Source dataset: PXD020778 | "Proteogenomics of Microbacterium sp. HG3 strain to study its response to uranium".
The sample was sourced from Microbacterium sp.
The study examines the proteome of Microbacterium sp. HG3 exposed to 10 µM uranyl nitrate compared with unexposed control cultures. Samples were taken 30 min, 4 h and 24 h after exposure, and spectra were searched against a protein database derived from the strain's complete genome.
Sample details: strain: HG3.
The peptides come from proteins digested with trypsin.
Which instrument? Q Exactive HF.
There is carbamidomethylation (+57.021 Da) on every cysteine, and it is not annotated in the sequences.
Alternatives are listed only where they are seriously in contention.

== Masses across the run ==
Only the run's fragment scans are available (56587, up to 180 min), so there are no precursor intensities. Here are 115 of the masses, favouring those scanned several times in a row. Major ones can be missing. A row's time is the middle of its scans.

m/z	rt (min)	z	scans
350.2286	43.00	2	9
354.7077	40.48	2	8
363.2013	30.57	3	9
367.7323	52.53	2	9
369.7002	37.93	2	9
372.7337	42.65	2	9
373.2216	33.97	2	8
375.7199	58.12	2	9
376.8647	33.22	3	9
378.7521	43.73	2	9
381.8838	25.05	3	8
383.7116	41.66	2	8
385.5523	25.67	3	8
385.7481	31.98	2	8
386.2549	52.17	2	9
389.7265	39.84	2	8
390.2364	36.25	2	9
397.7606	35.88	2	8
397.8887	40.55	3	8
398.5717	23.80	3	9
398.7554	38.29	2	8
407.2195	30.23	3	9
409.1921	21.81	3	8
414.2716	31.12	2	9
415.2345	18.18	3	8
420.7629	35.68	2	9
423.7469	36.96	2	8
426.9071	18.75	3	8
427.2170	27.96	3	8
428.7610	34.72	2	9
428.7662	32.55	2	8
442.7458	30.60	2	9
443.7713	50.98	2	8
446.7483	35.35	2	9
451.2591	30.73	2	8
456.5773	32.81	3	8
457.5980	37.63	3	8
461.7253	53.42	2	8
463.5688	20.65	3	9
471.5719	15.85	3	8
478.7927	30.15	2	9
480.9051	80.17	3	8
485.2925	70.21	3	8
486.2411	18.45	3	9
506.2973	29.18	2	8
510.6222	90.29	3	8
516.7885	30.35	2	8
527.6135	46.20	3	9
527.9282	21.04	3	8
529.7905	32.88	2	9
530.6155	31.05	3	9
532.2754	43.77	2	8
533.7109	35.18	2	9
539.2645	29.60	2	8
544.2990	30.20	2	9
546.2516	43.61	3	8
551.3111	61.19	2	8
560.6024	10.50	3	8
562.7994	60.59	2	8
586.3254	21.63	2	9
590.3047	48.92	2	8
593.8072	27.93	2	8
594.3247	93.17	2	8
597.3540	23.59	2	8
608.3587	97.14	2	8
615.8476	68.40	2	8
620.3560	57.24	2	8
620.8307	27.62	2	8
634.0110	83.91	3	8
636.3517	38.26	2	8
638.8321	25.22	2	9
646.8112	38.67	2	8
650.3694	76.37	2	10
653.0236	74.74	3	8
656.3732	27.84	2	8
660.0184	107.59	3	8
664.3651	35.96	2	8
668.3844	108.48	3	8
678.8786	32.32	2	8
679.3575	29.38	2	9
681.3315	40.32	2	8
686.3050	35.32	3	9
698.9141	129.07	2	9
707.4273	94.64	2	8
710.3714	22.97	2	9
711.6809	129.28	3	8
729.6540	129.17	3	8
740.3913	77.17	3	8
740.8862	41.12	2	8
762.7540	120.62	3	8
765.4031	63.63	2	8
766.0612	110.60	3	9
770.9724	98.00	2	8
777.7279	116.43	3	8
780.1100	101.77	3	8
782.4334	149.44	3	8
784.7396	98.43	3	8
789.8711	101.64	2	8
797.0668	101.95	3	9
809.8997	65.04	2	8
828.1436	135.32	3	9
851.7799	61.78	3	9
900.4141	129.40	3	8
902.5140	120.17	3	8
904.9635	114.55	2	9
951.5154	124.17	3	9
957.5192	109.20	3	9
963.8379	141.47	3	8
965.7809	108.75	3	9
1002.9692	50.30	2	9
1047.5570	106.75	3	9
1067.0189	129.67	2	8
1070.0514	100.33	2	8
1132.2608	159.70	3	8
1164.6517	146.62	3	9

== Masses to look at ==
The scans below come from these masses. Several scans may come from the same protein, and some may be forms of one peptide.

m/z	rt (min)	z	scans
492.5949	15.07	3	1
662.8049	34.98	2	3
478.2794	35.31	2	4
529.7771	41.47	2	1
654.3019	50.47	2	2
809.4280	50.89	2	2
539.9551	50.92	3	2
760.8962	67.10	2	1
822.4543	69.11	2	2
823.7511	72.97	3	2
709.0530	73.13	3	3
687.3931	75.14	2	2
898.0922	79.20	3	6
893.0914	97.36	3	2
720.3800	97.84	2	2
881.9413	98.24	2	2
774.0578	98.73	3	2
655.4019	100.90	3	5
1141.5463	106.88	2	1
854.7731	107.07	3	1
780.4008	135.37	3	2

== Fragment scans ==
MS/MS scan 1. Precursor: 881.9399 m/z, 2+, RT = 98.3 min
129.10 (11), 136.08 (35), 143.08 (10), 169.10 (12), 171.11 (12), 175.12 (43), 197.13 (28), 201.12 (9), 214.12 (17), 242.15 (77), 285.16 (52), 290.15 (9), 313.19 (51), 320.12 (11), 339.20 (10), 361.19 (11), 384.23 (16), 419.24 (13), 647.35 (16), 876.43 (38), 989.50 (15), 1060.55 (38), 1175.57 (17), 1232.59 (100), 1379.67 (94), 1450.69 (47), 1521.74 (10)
Proposed sequence: AAVAAFGDALNDVEMLR - confident, 99%
Peaks accounted for:
1232.59 y11
1379.67 y12
242.15 b3
313.19 b4
1450.69 y13
175.12 y1
876.43 y7
1060.55 y9
1175.57 y10
384.23 b5
647.35 y5
989.50 y8
419.24 y3
171.11 int(AV)
143.08 b2
1521.74 y14
290.15 int(AAF)

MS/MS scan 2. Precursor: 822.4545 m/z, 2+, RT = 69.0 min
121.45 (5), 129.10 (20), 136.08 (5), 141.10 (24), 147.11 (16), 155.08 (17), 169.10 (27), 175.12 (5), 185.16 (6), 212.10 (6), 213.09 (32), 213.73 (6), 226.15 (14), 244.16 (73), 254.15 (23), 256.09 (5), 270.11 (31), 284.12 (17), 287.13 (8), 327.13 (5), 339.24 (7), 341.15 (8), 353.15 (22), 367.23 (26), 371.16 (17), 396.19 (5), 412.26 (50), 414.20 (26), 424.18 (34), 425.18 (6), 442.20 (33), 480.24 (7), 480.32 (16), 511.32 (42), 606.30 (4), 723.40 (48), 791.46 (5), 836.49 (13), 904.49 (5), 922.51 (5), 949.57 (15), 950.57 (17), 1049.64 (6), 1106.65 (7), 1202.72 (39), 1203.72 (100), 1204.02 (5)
Proposed sequence: APDGTPGVIIPDVPAPK - confident, 99%
Peaks accounted for:
244.16 y2
412.26 y4
723.40 y7
511.32 y5
1202.72 y12
424.18 b5-H2O
442.20 b5
213.09 int(PD)
270.11 int(PDG)
169.10 b2
414.20 a5
367.23 int(PGVI)
141.10 a2
254.15 int(PGV)
129.10 y1-H2O
284.12 b3
155.08 int(PG)
950.57 y9 13C
371.16 int(PDGT)
480.32 int(PGVII)
147.11 y1
949.57 y9
226.15 y2-H2O
836.49 y8
341.15 b4
480.24 int(PDVPA)

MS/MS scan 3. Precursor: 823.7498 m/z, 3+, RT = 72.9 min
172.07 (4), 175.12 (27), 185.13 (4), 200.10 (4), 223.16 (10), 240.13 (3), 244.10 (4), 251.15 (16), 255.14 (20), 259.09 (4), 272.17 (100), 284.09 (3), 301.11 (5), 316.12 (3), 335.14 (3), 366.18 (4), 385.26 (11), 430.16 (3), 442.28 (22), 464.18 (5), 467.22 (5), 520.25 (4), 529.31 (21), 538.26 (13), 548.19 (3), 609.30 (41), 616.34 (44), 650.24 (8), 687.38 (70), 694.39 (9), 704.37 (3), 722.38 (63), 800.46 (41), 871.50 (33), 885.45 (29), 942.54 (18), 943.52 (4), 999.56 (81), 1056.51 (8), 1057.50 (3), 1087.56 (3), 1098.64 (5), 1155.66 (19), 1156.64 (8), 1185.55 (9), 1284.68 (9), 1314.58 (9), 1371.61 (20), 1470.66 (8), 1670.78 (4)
Proposed sequence: HIDTAAIYGNEEGVGAAIASSGIPR - confident, 99%
Peaks accounted for:
272.17 y2
999.56 y11
687.38 y7
722.38 b7
616.34 y6
609.30 b6
800.46 y8
871.50 y9
885.45 b8
175.12 y1
442.28 y4
529.31 y5
1371.61 b13
255.14 y2-NH3
1155.66 y13
942.54 y10
251.15 b2
538.26 b5
385.26 y3
223.16 a2
694.39 a7
1284.68 y14
1185.55 b11
1056.51 b10
464.18 int(YGNE)
301.11 int(GNE)
467.22 b4
366.18 b3
172.07 int(GN)
185.13 int(AI)
200.10 int(GAA)
259.09 int(EE)
520.25 b5-H2O
430.16 int(GNEE)
704.37 b7-H2O
335.14 int(YGN)

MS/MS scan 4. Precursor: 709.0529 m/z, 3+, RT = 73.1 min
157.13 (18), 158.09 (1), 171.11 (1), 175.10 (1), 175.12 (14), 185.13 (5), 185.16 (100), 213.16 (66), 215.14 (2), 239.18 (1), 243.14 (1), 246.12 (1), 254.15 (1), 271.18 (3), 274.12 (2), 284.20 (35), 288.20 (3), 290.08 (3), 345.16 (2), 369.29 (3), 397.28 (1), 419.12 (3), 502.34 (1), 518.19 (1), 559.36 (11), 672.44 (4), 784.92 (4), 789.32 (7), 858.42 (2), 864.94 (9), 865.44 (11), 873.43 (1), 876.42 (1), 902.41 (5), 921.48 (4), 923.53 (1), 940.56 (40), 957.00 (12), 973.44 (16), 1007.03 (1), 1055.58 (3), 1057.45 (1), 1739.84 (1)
Proposed sequence: LVAICEEVRDPGNLGTIIR - confident, 99%
Protein: RNA methyltransferase (NMQ05_06610, A0ACD4BAA6, Microbacterium maritypicum)
Peaks accounted for:
185.16 a2
213.16 b2
940.56 y9
284.20 b3
157.13 int(AI-CO)
175.12 y1
957.00 y17++
559.36 y5
865.44 y15++ 13C
864.94 y15++
185.13 int(AI)
921.48 y16++
672.44 y6
784.92 y14++
369.29 a4
419.12 int(CEE)
271.18 y2-NH3
290.08 int(CE)
288.20 y2
1055.58 y10
345.16 int(AIC)
274.12 int(IC)
215.14 int(TI)
171.11 int(VA)
923.53 y9-NH3
158.09 y1-NH3
397.28 b4
518.19 int(CEEV)
502.34 y4

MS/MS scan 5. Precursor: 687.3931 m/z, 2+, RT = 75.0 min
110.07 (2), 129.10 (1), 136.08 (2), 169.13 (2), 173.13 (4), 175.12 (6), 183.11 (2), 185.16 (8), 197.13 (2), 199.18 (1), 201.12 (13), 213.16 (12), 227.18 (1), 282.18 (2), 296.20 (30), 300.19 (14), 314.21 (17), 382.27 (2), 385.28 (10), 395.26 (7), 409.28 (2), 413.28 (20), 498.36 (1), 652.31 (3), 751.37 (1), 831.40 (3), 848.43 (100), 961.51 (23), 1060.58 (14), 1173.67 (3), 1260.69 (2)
Proposed sequence: ISIVIPVYQGER - confident, 99%
Peaks accounted for:
848.43 y7
296.20 b3-H2O
961.51 y8
413.28 b4
314.21 b3
1060.58 y9
300.19 int(SIV)
201.12 b2
213.16 int(IV)
385.28 a4
185.16 int(IV-CO)
395.26 b4-H2O
175.12 y1
173.13 a2
652.31 y5
831.40 y7-NH3
1173.67 y10
136.08 immonium Y
409.28 int(VIPV)
183.11 b2-H2O
197.13 int(PV)
1260.69 y11
169.13 int(PV-CO)
282.18 int(SIV-H2O)
751.37 y6

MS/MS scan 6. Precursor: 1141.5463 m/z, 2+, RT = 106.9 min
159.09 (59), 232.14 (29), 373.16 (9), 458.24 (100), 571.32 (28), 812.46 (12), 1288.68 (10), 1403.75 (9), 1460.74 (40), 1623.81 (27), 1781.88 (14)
Proposed sequence: DAWQSAYGDETFVQLLPEGR - fairly confident, 90%
Peaks accounted for:
458.24 y4
159.09 immonium W
1460.74 y13
232.14 y2
571.32 y5
1623.81 y14
1781.88 y16
812.46 y7
1288.68 y11
373.16 b3

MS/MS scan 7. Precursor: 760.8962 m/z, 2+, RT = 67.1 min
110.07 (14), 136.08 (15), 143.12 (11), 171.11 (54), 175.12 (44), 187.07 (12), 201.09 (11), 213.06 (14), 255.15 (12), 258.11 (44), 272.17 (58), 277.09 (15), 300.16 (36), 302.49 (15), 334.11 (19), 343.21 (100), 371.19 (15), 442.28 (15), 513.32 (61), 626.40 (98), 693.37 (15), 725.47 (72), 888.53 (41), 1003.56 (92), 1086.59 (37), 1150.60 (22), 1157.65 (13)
Proposed sequence: IGEAM[Oxidation]DYVLAVAPR - confident, 99%
Peaks accounted for:
343.21 y3
626.40 y6
1003.56 y9
725.47 y7
513.32 y5
272.17 y2
171.11 b2
175.12 y1
258.11 int(GEA)
888.53 y8
300.16 b3
1150.60 y10
334.11 int(AM[Oxidation]D)
136.08 immonium Y
442.28 y4
371.19 b4
255.15 y2-NH3
187.07 int(GE)
143.12 a2
201.09 int(EA)

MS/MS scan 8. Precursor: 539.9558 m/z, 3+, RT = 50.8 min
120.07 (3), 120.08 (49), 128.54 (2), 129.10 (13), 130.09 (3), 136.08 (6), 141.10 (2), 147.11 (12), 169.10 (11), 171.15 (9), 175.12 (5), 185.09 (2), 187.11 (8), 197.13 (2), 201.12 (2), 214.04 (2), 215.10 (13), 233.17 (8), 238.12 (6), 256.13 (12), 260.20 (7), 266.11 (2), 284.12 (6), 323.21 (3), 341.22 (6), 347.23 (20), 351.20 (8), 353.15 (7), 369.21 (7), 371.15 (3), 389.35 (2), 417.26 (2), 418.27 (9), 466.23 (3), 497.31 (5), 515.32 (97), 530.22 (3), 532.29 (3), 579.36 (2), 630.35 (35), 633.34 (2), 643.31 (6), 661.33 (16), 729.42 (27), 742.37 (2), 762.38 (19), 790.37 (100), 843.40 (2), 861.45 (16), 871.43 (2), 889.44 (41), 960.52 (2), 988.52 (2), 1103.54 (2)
Proposed sequence: FLRDEEVVDPASLK - confident, 99%
Peaks accounted for:
790.37 b6
515.32 y5
120.08 immonium F
889.44 b7
630.35 y6
729.42 y7
347.23 y3
762.38 a6
661.33 b5
861.45 a7
129.10 y1-H2O
215.10 int(VD)
147.11 y1
256.13 int(PAS)
169.10 int(PA)
418.27 y4
187.11 int(VD-CO)
233.17 a2
260.20 y2
369.21 int(PASL)
238.12 int(PAS-H2O)
284.12 int(DPA)
497.31 y5-H2O
371.15 int(DPAS)
532.29 b4
530.22 int(RDEE)
130.09 y1-NH3
141.10 int(PA-CO)
871.43 b7-H2O
1103.54 b9
201.12 y4-NH3++
417.26 b3
988.52 b8
633.34 a5
960.52 a8

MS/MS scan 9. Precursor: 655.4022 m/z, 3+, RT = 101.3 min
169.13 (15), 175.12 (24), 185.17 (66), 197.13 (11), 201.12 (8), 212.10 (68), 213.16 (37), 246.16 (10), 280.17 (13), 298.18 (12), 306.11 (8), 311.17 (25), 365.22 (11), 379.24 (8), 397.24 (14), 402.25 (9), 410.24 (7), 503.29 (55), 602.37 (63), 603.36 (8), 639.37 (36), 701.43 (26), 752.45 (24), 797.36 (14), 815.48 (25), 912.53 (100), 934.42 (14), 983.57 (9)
Proposed sequence: LIPVTVIELAPNVVTQVR as its M+3 isotope - fairly confident, 90%
Peaks accounted for:
912.53 y8
212.10 int(PN)
185.17 int(VI-CO)
602.37 y5
503.29 y4
213.16 int(VI)
639.37 int(PVTVIE)
701.43 y6
311.17 int(PNV)
815.48 y7
175.12 y1
169.13 int(PV-CO)
397.24 int(PVTV)
280.17 int(PVT-H2O)
298.18 int(PVT)
197.13 int(PV)
402.25 y3
983.57 y9
201.12 int(VT)

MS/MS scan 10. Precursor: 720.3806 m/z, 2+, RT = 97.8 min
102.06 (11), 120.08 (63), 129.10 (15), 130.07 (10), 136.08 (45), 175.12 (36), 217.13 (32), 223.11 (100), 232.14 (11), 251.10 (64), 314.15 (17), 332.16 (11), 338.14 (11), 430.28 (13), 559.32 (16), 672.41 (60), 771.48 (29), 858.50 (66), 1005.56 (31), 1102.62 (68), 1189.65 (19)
Proposed sequence: SYSPFSVLEVVGR - confident, 99%
Peaks accounted for:
223.11 a2
1102.62 y10
858.50 y8
251.10 b2
120.08 immonium F
672.41 y6
136.08 immonium Y
175.12 y1
1005.56 y9
771.48 y7
1189.65 y11
314.15 int(SPF-H2O)
559.32 y5
430.28 y4
338.14 b3
102.06 immonium E
232.14 y2
332.16 int(SPF)

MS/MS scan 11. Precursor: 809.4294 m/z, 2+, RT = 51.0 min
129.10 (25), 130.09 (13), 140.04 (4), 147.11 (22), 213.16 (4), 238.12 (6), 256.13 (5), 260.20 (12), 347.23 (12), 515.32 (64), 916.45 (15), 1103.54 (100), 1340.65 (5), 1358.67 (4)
Same neutral mass as scan 8, at another charge and at about the same time. Recurring here: scan 8's b9, y1, y2, y3 and y5.
Proposed sequence: FLRDEEVVDPASLK - fairly confident, 90%
Peaks accounted for:
1103.54 b9
515.32 y5
129.10 y1-H2O
147.11 y1
130.09 y1-NH3
260.20 y2
347.23 y3
238.12 int(PAS-H2O)
256.13 int(PAS)
1340.65 b12-H2O
1358.67 b12

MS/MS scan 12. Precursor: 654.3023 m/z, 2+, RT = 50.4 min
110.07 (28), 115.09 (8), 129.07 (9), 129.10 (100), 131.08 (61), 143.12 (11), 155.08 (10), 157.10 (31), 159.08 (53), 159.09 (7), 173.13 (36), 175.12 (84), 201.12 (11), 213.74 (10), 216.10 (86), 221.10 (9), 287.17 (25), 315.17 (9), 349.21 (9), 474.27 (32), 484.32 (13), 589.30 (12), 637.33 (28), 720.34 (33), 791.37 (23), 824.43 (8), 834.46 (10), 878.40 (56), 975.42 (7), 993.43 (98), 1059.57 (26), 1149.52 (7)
Proposed sequence: SAGVDSAMDALDR - fairly confident, 90%
Peaks accounted for:
129.10 int(GV-CO)
993.43 y9
216.10 b3
175.12 y1
131.08 a2
878.40 y8
159.08 b2
720.34 y6
474.27 y4
157.10 int(GV)
287.17 a4
791.37 y7
589.30 y5
129.07 int(AG)
315.17 b4
1149.52 y11
975.42 y9-H2O

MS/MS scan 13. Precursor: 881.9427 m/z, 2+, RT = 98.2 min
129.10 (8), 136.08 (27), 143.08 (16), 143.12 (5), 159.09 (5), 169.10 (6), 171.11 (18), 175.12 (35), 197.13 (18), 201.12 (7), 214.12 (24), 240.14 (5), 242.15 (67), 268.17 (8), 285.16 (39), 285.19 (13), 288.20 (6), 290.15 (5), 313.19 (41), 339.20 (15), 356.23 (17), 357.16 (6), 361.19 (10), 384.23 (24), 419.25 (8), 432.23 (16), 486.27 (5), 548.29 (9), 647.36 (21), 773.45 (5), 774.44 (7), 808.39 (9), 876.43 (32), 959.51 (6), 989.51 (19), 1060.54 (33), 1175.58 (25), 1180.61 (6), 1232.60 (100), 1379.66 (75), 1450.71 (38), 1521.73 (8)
The same precursor as scan 1 and at about the same time. Shared peaks include that scan's y7, y8, y9, y10, y11, y12, y13 and y14.
Proposed sequence: AAVAAFGDALNDVEMLR - confident, 99%
Peaks accounted for:
1232.60 y11
1379.66 y12
242.15 b3
313.19 b4
1450.71 y13
175.12 y1
1060.54 y9
876.43 y7
1175.58 y10
384.23 b5
647.36 y5
989.51 y8
171.11 int(AV)
356.23 a5
143.08 b2
285.19 a4
548.29 y4
419.25 y3
1521.73 y14
288.20 y2
143.12 int(AV-CO)
290.15 int(AAF)

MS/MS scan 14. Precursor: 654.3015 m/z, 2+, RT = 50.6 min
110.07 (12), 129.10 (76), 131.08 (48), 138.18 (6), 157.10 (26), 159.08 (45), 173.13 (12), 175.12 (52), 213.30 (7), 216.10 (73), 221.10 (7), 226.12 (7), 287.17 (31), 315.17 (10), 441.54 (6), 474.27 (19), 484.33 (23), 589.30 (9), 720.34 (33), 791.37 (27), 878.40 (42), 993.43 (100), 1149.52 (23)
The same precursor as scan 12 and at about the same time. Shared peaks include scan 12's y1, y4, y5, y6, y7, y8, y9 and y11.
Proposed sequence: SAGVDSAMDALDR - confident, 99%
Peaks accounted for:
993.43 y9
129.10 int(GV-CO)
216.10 b3
175.12 y1
131.08 a2
159.08 b2
878.40 y8
720.34 y6
287.17 a4
791.37 y7
157.10 int(GV)
1149.52 y11
474.27 y4
315.17 b4
589.30 y5

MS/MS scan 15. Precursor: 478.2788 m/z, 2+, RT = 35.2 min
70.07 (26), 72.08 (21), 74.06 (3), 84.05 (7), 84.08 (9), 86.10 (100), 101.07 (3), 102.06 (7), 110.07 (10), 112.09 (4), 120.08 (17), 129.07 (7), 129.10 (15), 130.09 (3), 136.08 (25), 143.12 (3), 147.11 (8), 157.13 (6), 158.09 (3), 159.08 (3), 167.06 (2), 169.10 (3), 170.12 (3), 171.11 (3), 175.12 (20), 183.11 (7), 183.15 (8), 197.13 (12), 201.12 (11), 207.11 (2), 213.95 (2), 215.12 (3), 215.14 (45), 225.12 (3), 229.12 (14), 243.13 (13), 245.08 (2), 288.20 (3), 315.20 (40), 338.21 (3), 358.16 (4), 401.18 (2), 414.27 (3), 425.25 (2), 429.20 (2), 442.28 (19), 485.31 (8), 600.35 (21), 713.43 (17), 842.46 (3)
Proposed sequence: LDELAVPAK - fairly confident, 95%
Peaks accounted for:
86.10 immonium L/I
215.14 int(EL-CO)
315.20 y3
70.07 immonium P
72.08 immonium V
129.10 y1-H2O
229.12 b2
243.13 int(EL)
197.13 int(VP)
201.12 a2
84.08 immonium K-NH3
147.11 y1
485.31 y5
102.06 immonium E
84.05 immonium E-H2O
358.16 b3
171.11 int(AV)
169.10 int(PA)
225.12 int(EL-H2O)
842.46 y8
414.27 y4
143.12 int(AV-CO)
130.09 y1-NH3
429.20 int(DELA)
245.08 int(DE)

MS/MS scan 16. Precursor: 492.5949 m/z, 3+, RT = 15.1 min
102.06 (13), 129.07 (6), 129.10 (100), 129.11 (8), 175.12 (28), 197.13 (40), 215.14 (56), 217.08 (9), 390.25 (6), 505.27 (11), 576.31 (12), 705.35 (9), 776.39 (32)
Proposed sequence: ELTDLKAEADSKR - confident, 99%
Peaks accounted for:
215.14 a2
776.39 y7
175.12 y1
102.06 a1
576.31 y5
505.27 y4
705.35 y6
217.08 int(TD)
129.11 immonium R
390.25 y3

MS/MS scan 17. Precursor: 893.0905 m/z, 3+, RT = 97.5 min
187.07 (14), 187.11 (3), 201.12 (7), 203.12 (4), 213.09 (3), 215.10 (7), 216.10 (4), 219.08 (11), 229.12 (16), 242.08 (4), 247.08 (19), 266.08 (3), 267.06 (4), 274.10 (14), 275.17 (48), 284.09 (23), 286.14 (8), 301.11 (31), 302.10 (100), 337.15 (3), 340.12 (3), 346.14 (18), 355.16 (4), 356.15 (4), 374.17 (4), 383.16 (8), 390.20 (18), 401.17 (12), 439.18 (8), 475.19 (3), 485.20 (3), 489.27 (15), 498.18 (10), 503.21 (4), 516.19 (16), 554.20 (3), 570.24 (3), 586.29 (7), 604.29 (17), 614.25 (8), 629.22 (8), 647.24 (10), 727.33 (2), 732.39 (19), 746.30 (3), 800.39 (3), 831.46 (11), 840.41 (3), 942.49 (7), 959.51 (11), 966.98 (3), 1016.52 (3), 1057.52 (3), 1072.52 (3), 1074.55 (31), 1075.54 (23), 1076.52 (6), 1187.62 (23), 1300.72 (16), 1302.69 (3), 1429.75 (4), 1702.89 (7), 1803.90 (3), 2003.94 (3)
Proposed sequence: N[Deamidated]GEVDMVETGSQELIDQVKDVDGAK - confident, 99%
Peaks accounted for:
302.10 b3
275.17 y3
1074.55 y10
1187.62 y11
284.09 b3-H2O
247.08 int(DM)
732.39 y7
346.14 int(VDM)
390.20 y4
604.29 y6
229.12 int(EV)
516.19 b5
1300.72 y12
489.27 y5
187.07 int(GE)
274.10 a3
401.17 b4
219.08 int(DM-CO)
831.46 y8
959.51 y9
647.24 b6
498.18 b5-H2O
383.16 b4-H2O
286.14 int(GEV)
629.22 b6-H2O
201.12 y2-NH3
586.29 y6-H2O
942.49 y9-NH3
215.10 int(VD)
374.17 int(TGSQ)
1429.75 y13
216.10 int(SQ)
746.30 b7
1072.52 y20-H2O++
1057.52 y10-NH3
187.11 int(VD-CO)
475.19 int(EVDM)

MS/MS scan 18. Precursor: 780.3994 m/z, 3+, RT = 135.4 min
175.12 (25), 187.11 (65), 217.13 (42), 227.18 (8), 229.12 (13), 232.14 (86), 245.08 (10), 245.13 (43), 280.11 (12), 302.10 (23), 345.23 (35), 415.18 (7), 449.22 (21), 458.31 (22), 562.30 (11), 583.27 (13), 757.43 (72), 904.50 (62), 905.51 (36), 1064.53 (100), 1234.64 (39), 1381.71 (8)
Proposed sequence: SVLDEGLPFFGICFGNQLLGR - fairly confident, 90% / EVLSDGLPFFGICFGNQLLGR - doubtful, 10%
The evidence is split between these peptides.
Peaks accounted for (top candidate):
1064.53 y9
232.14 y2
757.43 y7
187.11 b2
904.50 y8
245.13 int(PF)
217.13 int(PF-CO)
1234.64 y11
345.23 y3
175.12 y1
302.10 int(DEG)
458.31 y4
449.22 int(PFFG)
583.27 b6-H2O
229.12 int(LD)
562.30 int(PFFGI)
245.08 int(DE)
1381.71 y12
227.18 int(LL)
415.18 int(LDEG)

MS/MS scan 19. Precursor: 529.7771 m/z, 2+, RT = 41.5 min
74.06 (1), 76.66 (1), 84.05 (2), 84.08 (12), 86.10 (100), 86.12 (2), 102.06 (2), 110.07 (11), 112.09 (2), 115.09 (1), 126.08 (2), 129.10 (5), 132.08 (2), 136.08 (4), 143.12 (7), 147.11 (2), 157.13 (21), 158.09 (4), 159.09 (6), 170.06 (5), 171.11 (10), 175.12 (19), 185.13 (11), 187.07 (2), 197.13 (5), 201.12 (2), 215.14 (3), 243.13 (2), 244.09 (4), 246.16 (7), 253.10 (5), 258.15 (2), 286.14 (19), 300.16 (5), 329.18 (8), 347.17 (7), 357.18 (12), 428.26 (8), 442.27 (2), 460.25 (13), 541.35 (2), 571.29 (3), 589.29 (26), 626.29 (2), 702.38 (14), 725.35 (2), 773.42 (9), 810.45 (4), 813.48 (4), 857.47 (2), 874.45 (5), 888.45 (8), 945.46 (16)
Proposed sequence: LGDAIEIGDR - leaning, 80% / LGDALEIGDR - doubtful, 15%
I/L variants: identical fragment masses.
Protein: RDD domain-containing protein (MLI01_16180, A0A4Y4BA51, Microbacterium maritypicum)
Peaks accounted for (top candidate):
86.10 immonium L/I
589.29 y5
157.13 int(AI-CO)
175.12 y1
286.14 b3
945.46 y9
702.38 y6
460.25 y4
357.18 b4
185.13 int(AI)
171.11 b2
773.42 y7
888.45 y8
329.18 a4
347.17 y3
143.12 a2
300.16 int(DAI)
244.09 int(GDA)
158.09 y1-NH3
215.14 int(IE-CO)
571.29 y5-H2O
243.13 int(IE)
84.05 immonium E-H2O
112.09 immonium R-NH3
102.06 immonium E
187.07 int(DA)
258.15 a3

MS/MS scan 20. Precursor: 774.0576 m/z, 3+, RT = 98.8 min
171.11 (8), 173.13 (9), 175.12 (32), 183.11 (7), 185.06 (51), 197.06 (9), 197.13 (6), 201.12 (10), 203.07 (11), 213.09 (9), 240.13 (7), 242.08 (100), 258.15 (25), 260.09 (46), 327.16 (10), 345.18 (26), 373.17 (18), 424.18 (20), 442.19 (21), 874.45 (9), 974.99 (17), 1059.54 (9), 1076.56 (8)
Proposed sequence: DSGISLGAVSDLEPYWEAVRR - fairly confident, 90%
Peaks accounted for:
242.08 b3-H2O
185.06 b2-H2O
260.09 b3
175.12 y1
345.18 a4
258.15 int(SGI)
442.19 b5-H2O
373.17 b4
203.07 b2
201.12 int(IS)
173.13 int(IS-CO)
1059.54 y19++
874.45 y15++
1076.56 y8
171.11 int(GI)
240.13 int(SGI-H2O)
183.11 int(IS-H2O)

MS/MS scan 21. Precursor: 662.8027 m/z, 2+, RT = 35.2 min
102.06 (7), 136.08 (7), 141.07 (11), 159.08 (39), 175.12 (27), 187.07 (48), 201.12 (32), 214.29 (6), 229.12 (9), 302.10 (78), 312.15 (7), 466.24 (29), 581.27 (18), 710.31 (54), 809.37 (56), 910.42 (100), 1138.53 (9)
Proposed sequence: GEDLTVEDYQR - confident, 99%
Protein: Ribosomal RNA small subunit methyltransferase A (rsmA, A0AAJ5SHP2, Microbacterium maritypicum)
Peaks accounted for:
910.42 y7
302.10 b3
809.37 y6
710.31 y5
187.07 b2
159.08 a2
201.12 int(TV)
466.24 y3
175.12 y1
581.27 y4
229.12 int(DL)
1138.53 y9
102.06 immonium E
136.08 immonium Y

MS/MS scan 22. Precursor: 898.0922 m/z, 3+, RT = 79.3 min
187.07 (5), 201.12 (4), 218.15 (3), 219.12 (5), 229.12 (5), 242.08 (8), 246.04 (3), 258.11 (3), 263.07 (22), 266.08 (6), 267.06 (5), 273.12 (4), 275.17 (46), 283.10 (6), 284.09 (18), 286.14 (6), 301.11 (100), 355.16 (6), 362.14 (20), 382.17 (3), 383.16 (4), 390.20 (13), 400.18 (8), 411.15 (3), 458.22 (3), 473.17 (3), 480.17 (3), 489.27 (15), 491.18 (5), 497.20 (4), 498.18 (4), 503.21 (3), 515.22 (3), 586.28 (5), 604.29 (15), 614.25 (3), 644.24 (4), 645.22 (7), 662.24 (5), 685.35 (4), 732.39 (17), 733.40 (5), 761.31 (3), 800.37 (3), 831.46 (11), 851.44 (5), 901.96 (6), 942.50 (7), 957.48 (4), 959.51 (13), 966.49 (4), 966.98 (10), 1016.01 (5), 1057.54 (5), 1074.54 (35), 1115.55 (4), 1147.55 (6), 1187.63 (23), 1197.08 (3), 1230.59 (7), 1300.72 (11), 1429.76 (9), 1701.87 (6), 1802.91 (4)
Compared with scan 17, the neutral mass is about 15.01 Da heavier. Shared peaks include scan 17's y6, y7, y8, y9, y10, y11, y12 and y13. Shifted by that mass: that scan's b6 to 662.24, b7 to 761.31.
Proposed sequence: NGEVDM[Oxidation]VETGSQELIDQVKDVDGAK - confident, 99%
Peaks accounted for:
301.11 b3
275.17 y3
1074.54 y10
1187.63 y11
263.07 int(DM[Oxidation])
362.14 int(VDM[Oxidation])
284.09 b3-NH3
732.39 y7
489.27 y5
604.29 y6
959.51 y9
390.20 y4
1300.72 y12
831.46 y8
966.98 y18++ 13C
1429.76 y13
400.18 b4
645.22 b6-NH3
942.50 y9-NH3
901.96 y17++
283.10 b3-H2O
286.14 int(GEV)
1701.87 y16
586.28 y6-H2O
491.18 int(EVDM[Oxidation])
187.07 int(GE)
1016.01 y19++
229.12 int(EV)
851.44 y16++
662.24 b6
498.18 b5-NH3
966.49 y18++
1802.91 y17
201.12 y2-NH3
957.48 y18-H2O++
383.16 b4-NH3
644.24 b6-H2O
273.12 a3
497.20 b5-H2O
258.11 int(QE)
458.22 int(SQEL)
218.15 y2
761.31 b7
382.17 b4-H2O

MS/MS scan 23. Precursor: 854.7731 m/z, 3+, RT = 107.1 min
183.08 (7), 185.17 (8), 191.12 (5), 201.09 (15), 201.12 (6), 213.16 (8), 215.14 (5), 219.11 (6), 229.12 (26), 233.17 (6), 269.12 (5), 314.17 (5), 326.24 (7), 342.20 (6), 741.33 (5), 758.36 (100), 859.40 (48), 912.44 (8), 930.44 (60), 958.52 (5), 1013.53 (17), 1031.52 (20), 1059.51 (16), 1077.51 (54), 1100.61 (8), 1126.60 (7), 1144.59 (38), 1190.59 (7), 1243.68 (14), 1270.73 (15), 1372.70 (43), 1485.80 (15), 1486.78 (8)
Proposed sequence: EALTYRPEAIVELFATPNGWER - fairly confident, 90%
Protein: RNA methyltransferase (NMQ05_06610, A0ACD4BAA6, Microbacterium maritypicum)
Peaks accounted for:
758.36 y6
930.44 y8
1077.51 y9
859.40 y7
1372.70 b12
1144.59 b10
229.12 int(VE)
1031.52 b9
1059.51 y9-H2O
201.09 b2
1485.80 b13
1243.68 b11
912.44 y8-H2O
213.16 int(IV)
185.17 int(IV-CO)
1126.60 b10-H2O
183.08 b2-H2O
1190.59 y10
219.11 int(FA)
342.20 int(IVE)
201.12 int(VE-CO)
269.12 int(PNG)
191.12 int(FA-CO)
215.14 int(LT)
314.17 b3
741.33 y6-NH3

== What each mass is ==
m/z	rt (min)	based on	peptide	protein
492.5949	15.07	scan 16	ELTDLKAEADSKR	-
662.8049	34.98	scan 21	GEDLTVEDYQR	rsmA
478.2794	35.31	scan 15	LDELAVPAK	-
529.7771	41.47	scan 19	LGDAIEIGDR (I or L uncertain)	RDD domain-containing protein (A0A4Y4BA51)
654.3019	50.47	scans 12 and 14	SAGVDSAMDALDR	-
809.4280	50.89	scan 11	FLRDEEVVDPASLK	-
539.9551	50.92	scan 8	FLRDEEVVDPASLK	-
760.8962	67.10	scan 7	IGEAM[Oxidation]DYVLAVAPR	-
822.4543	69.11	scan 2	APDGTPGVIIPDVPAPK	-
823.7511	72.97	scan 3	HIDTAAIYGNEEGVGAAIASSGIPR	-
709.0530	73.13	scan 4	LVAICEEVRDPGNLGTIIR	RNA methyltransferase (A0ACD4BAA6)
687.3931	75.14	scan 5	ISIVIPVYQGER	-
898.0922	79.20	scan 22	NGEVDM[Oxidation]VETGSQELIDQVKDVDGAK	-
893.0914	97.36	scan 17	N[Deamidated]GEVDMVETGSQELIDQVKDVDGAK	-
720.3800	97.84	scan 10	SYSPFSVLEVVGR	-
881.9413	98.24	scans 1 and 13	AAVAAFGDALNDVEMLR	-
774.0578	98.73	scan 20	DSGISLGAVSDLEPYWEAVRR	-
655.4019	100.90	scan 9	LIPVTVIELAPNVVTQVR as its M+3 isotope	-
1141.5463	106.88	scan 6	DAWQSAYGDETFVQLLPEGR	-
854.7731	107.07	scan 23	EALTYRPEAIVELFATPNGWER	RNA methyltransferase (A0ACD4BAA6)
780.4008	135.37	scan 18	SVLDEGLPFFGICFGNQLLGR	-

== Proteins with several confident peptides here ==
- Scans 4 and 23: 2 peptides of RNA methyltransferase (NMQ05_06610, A0ACD4BAA6, Microbacterium maritypicum). These scans cover residues 38-59 and 115-133 of its 270 residues.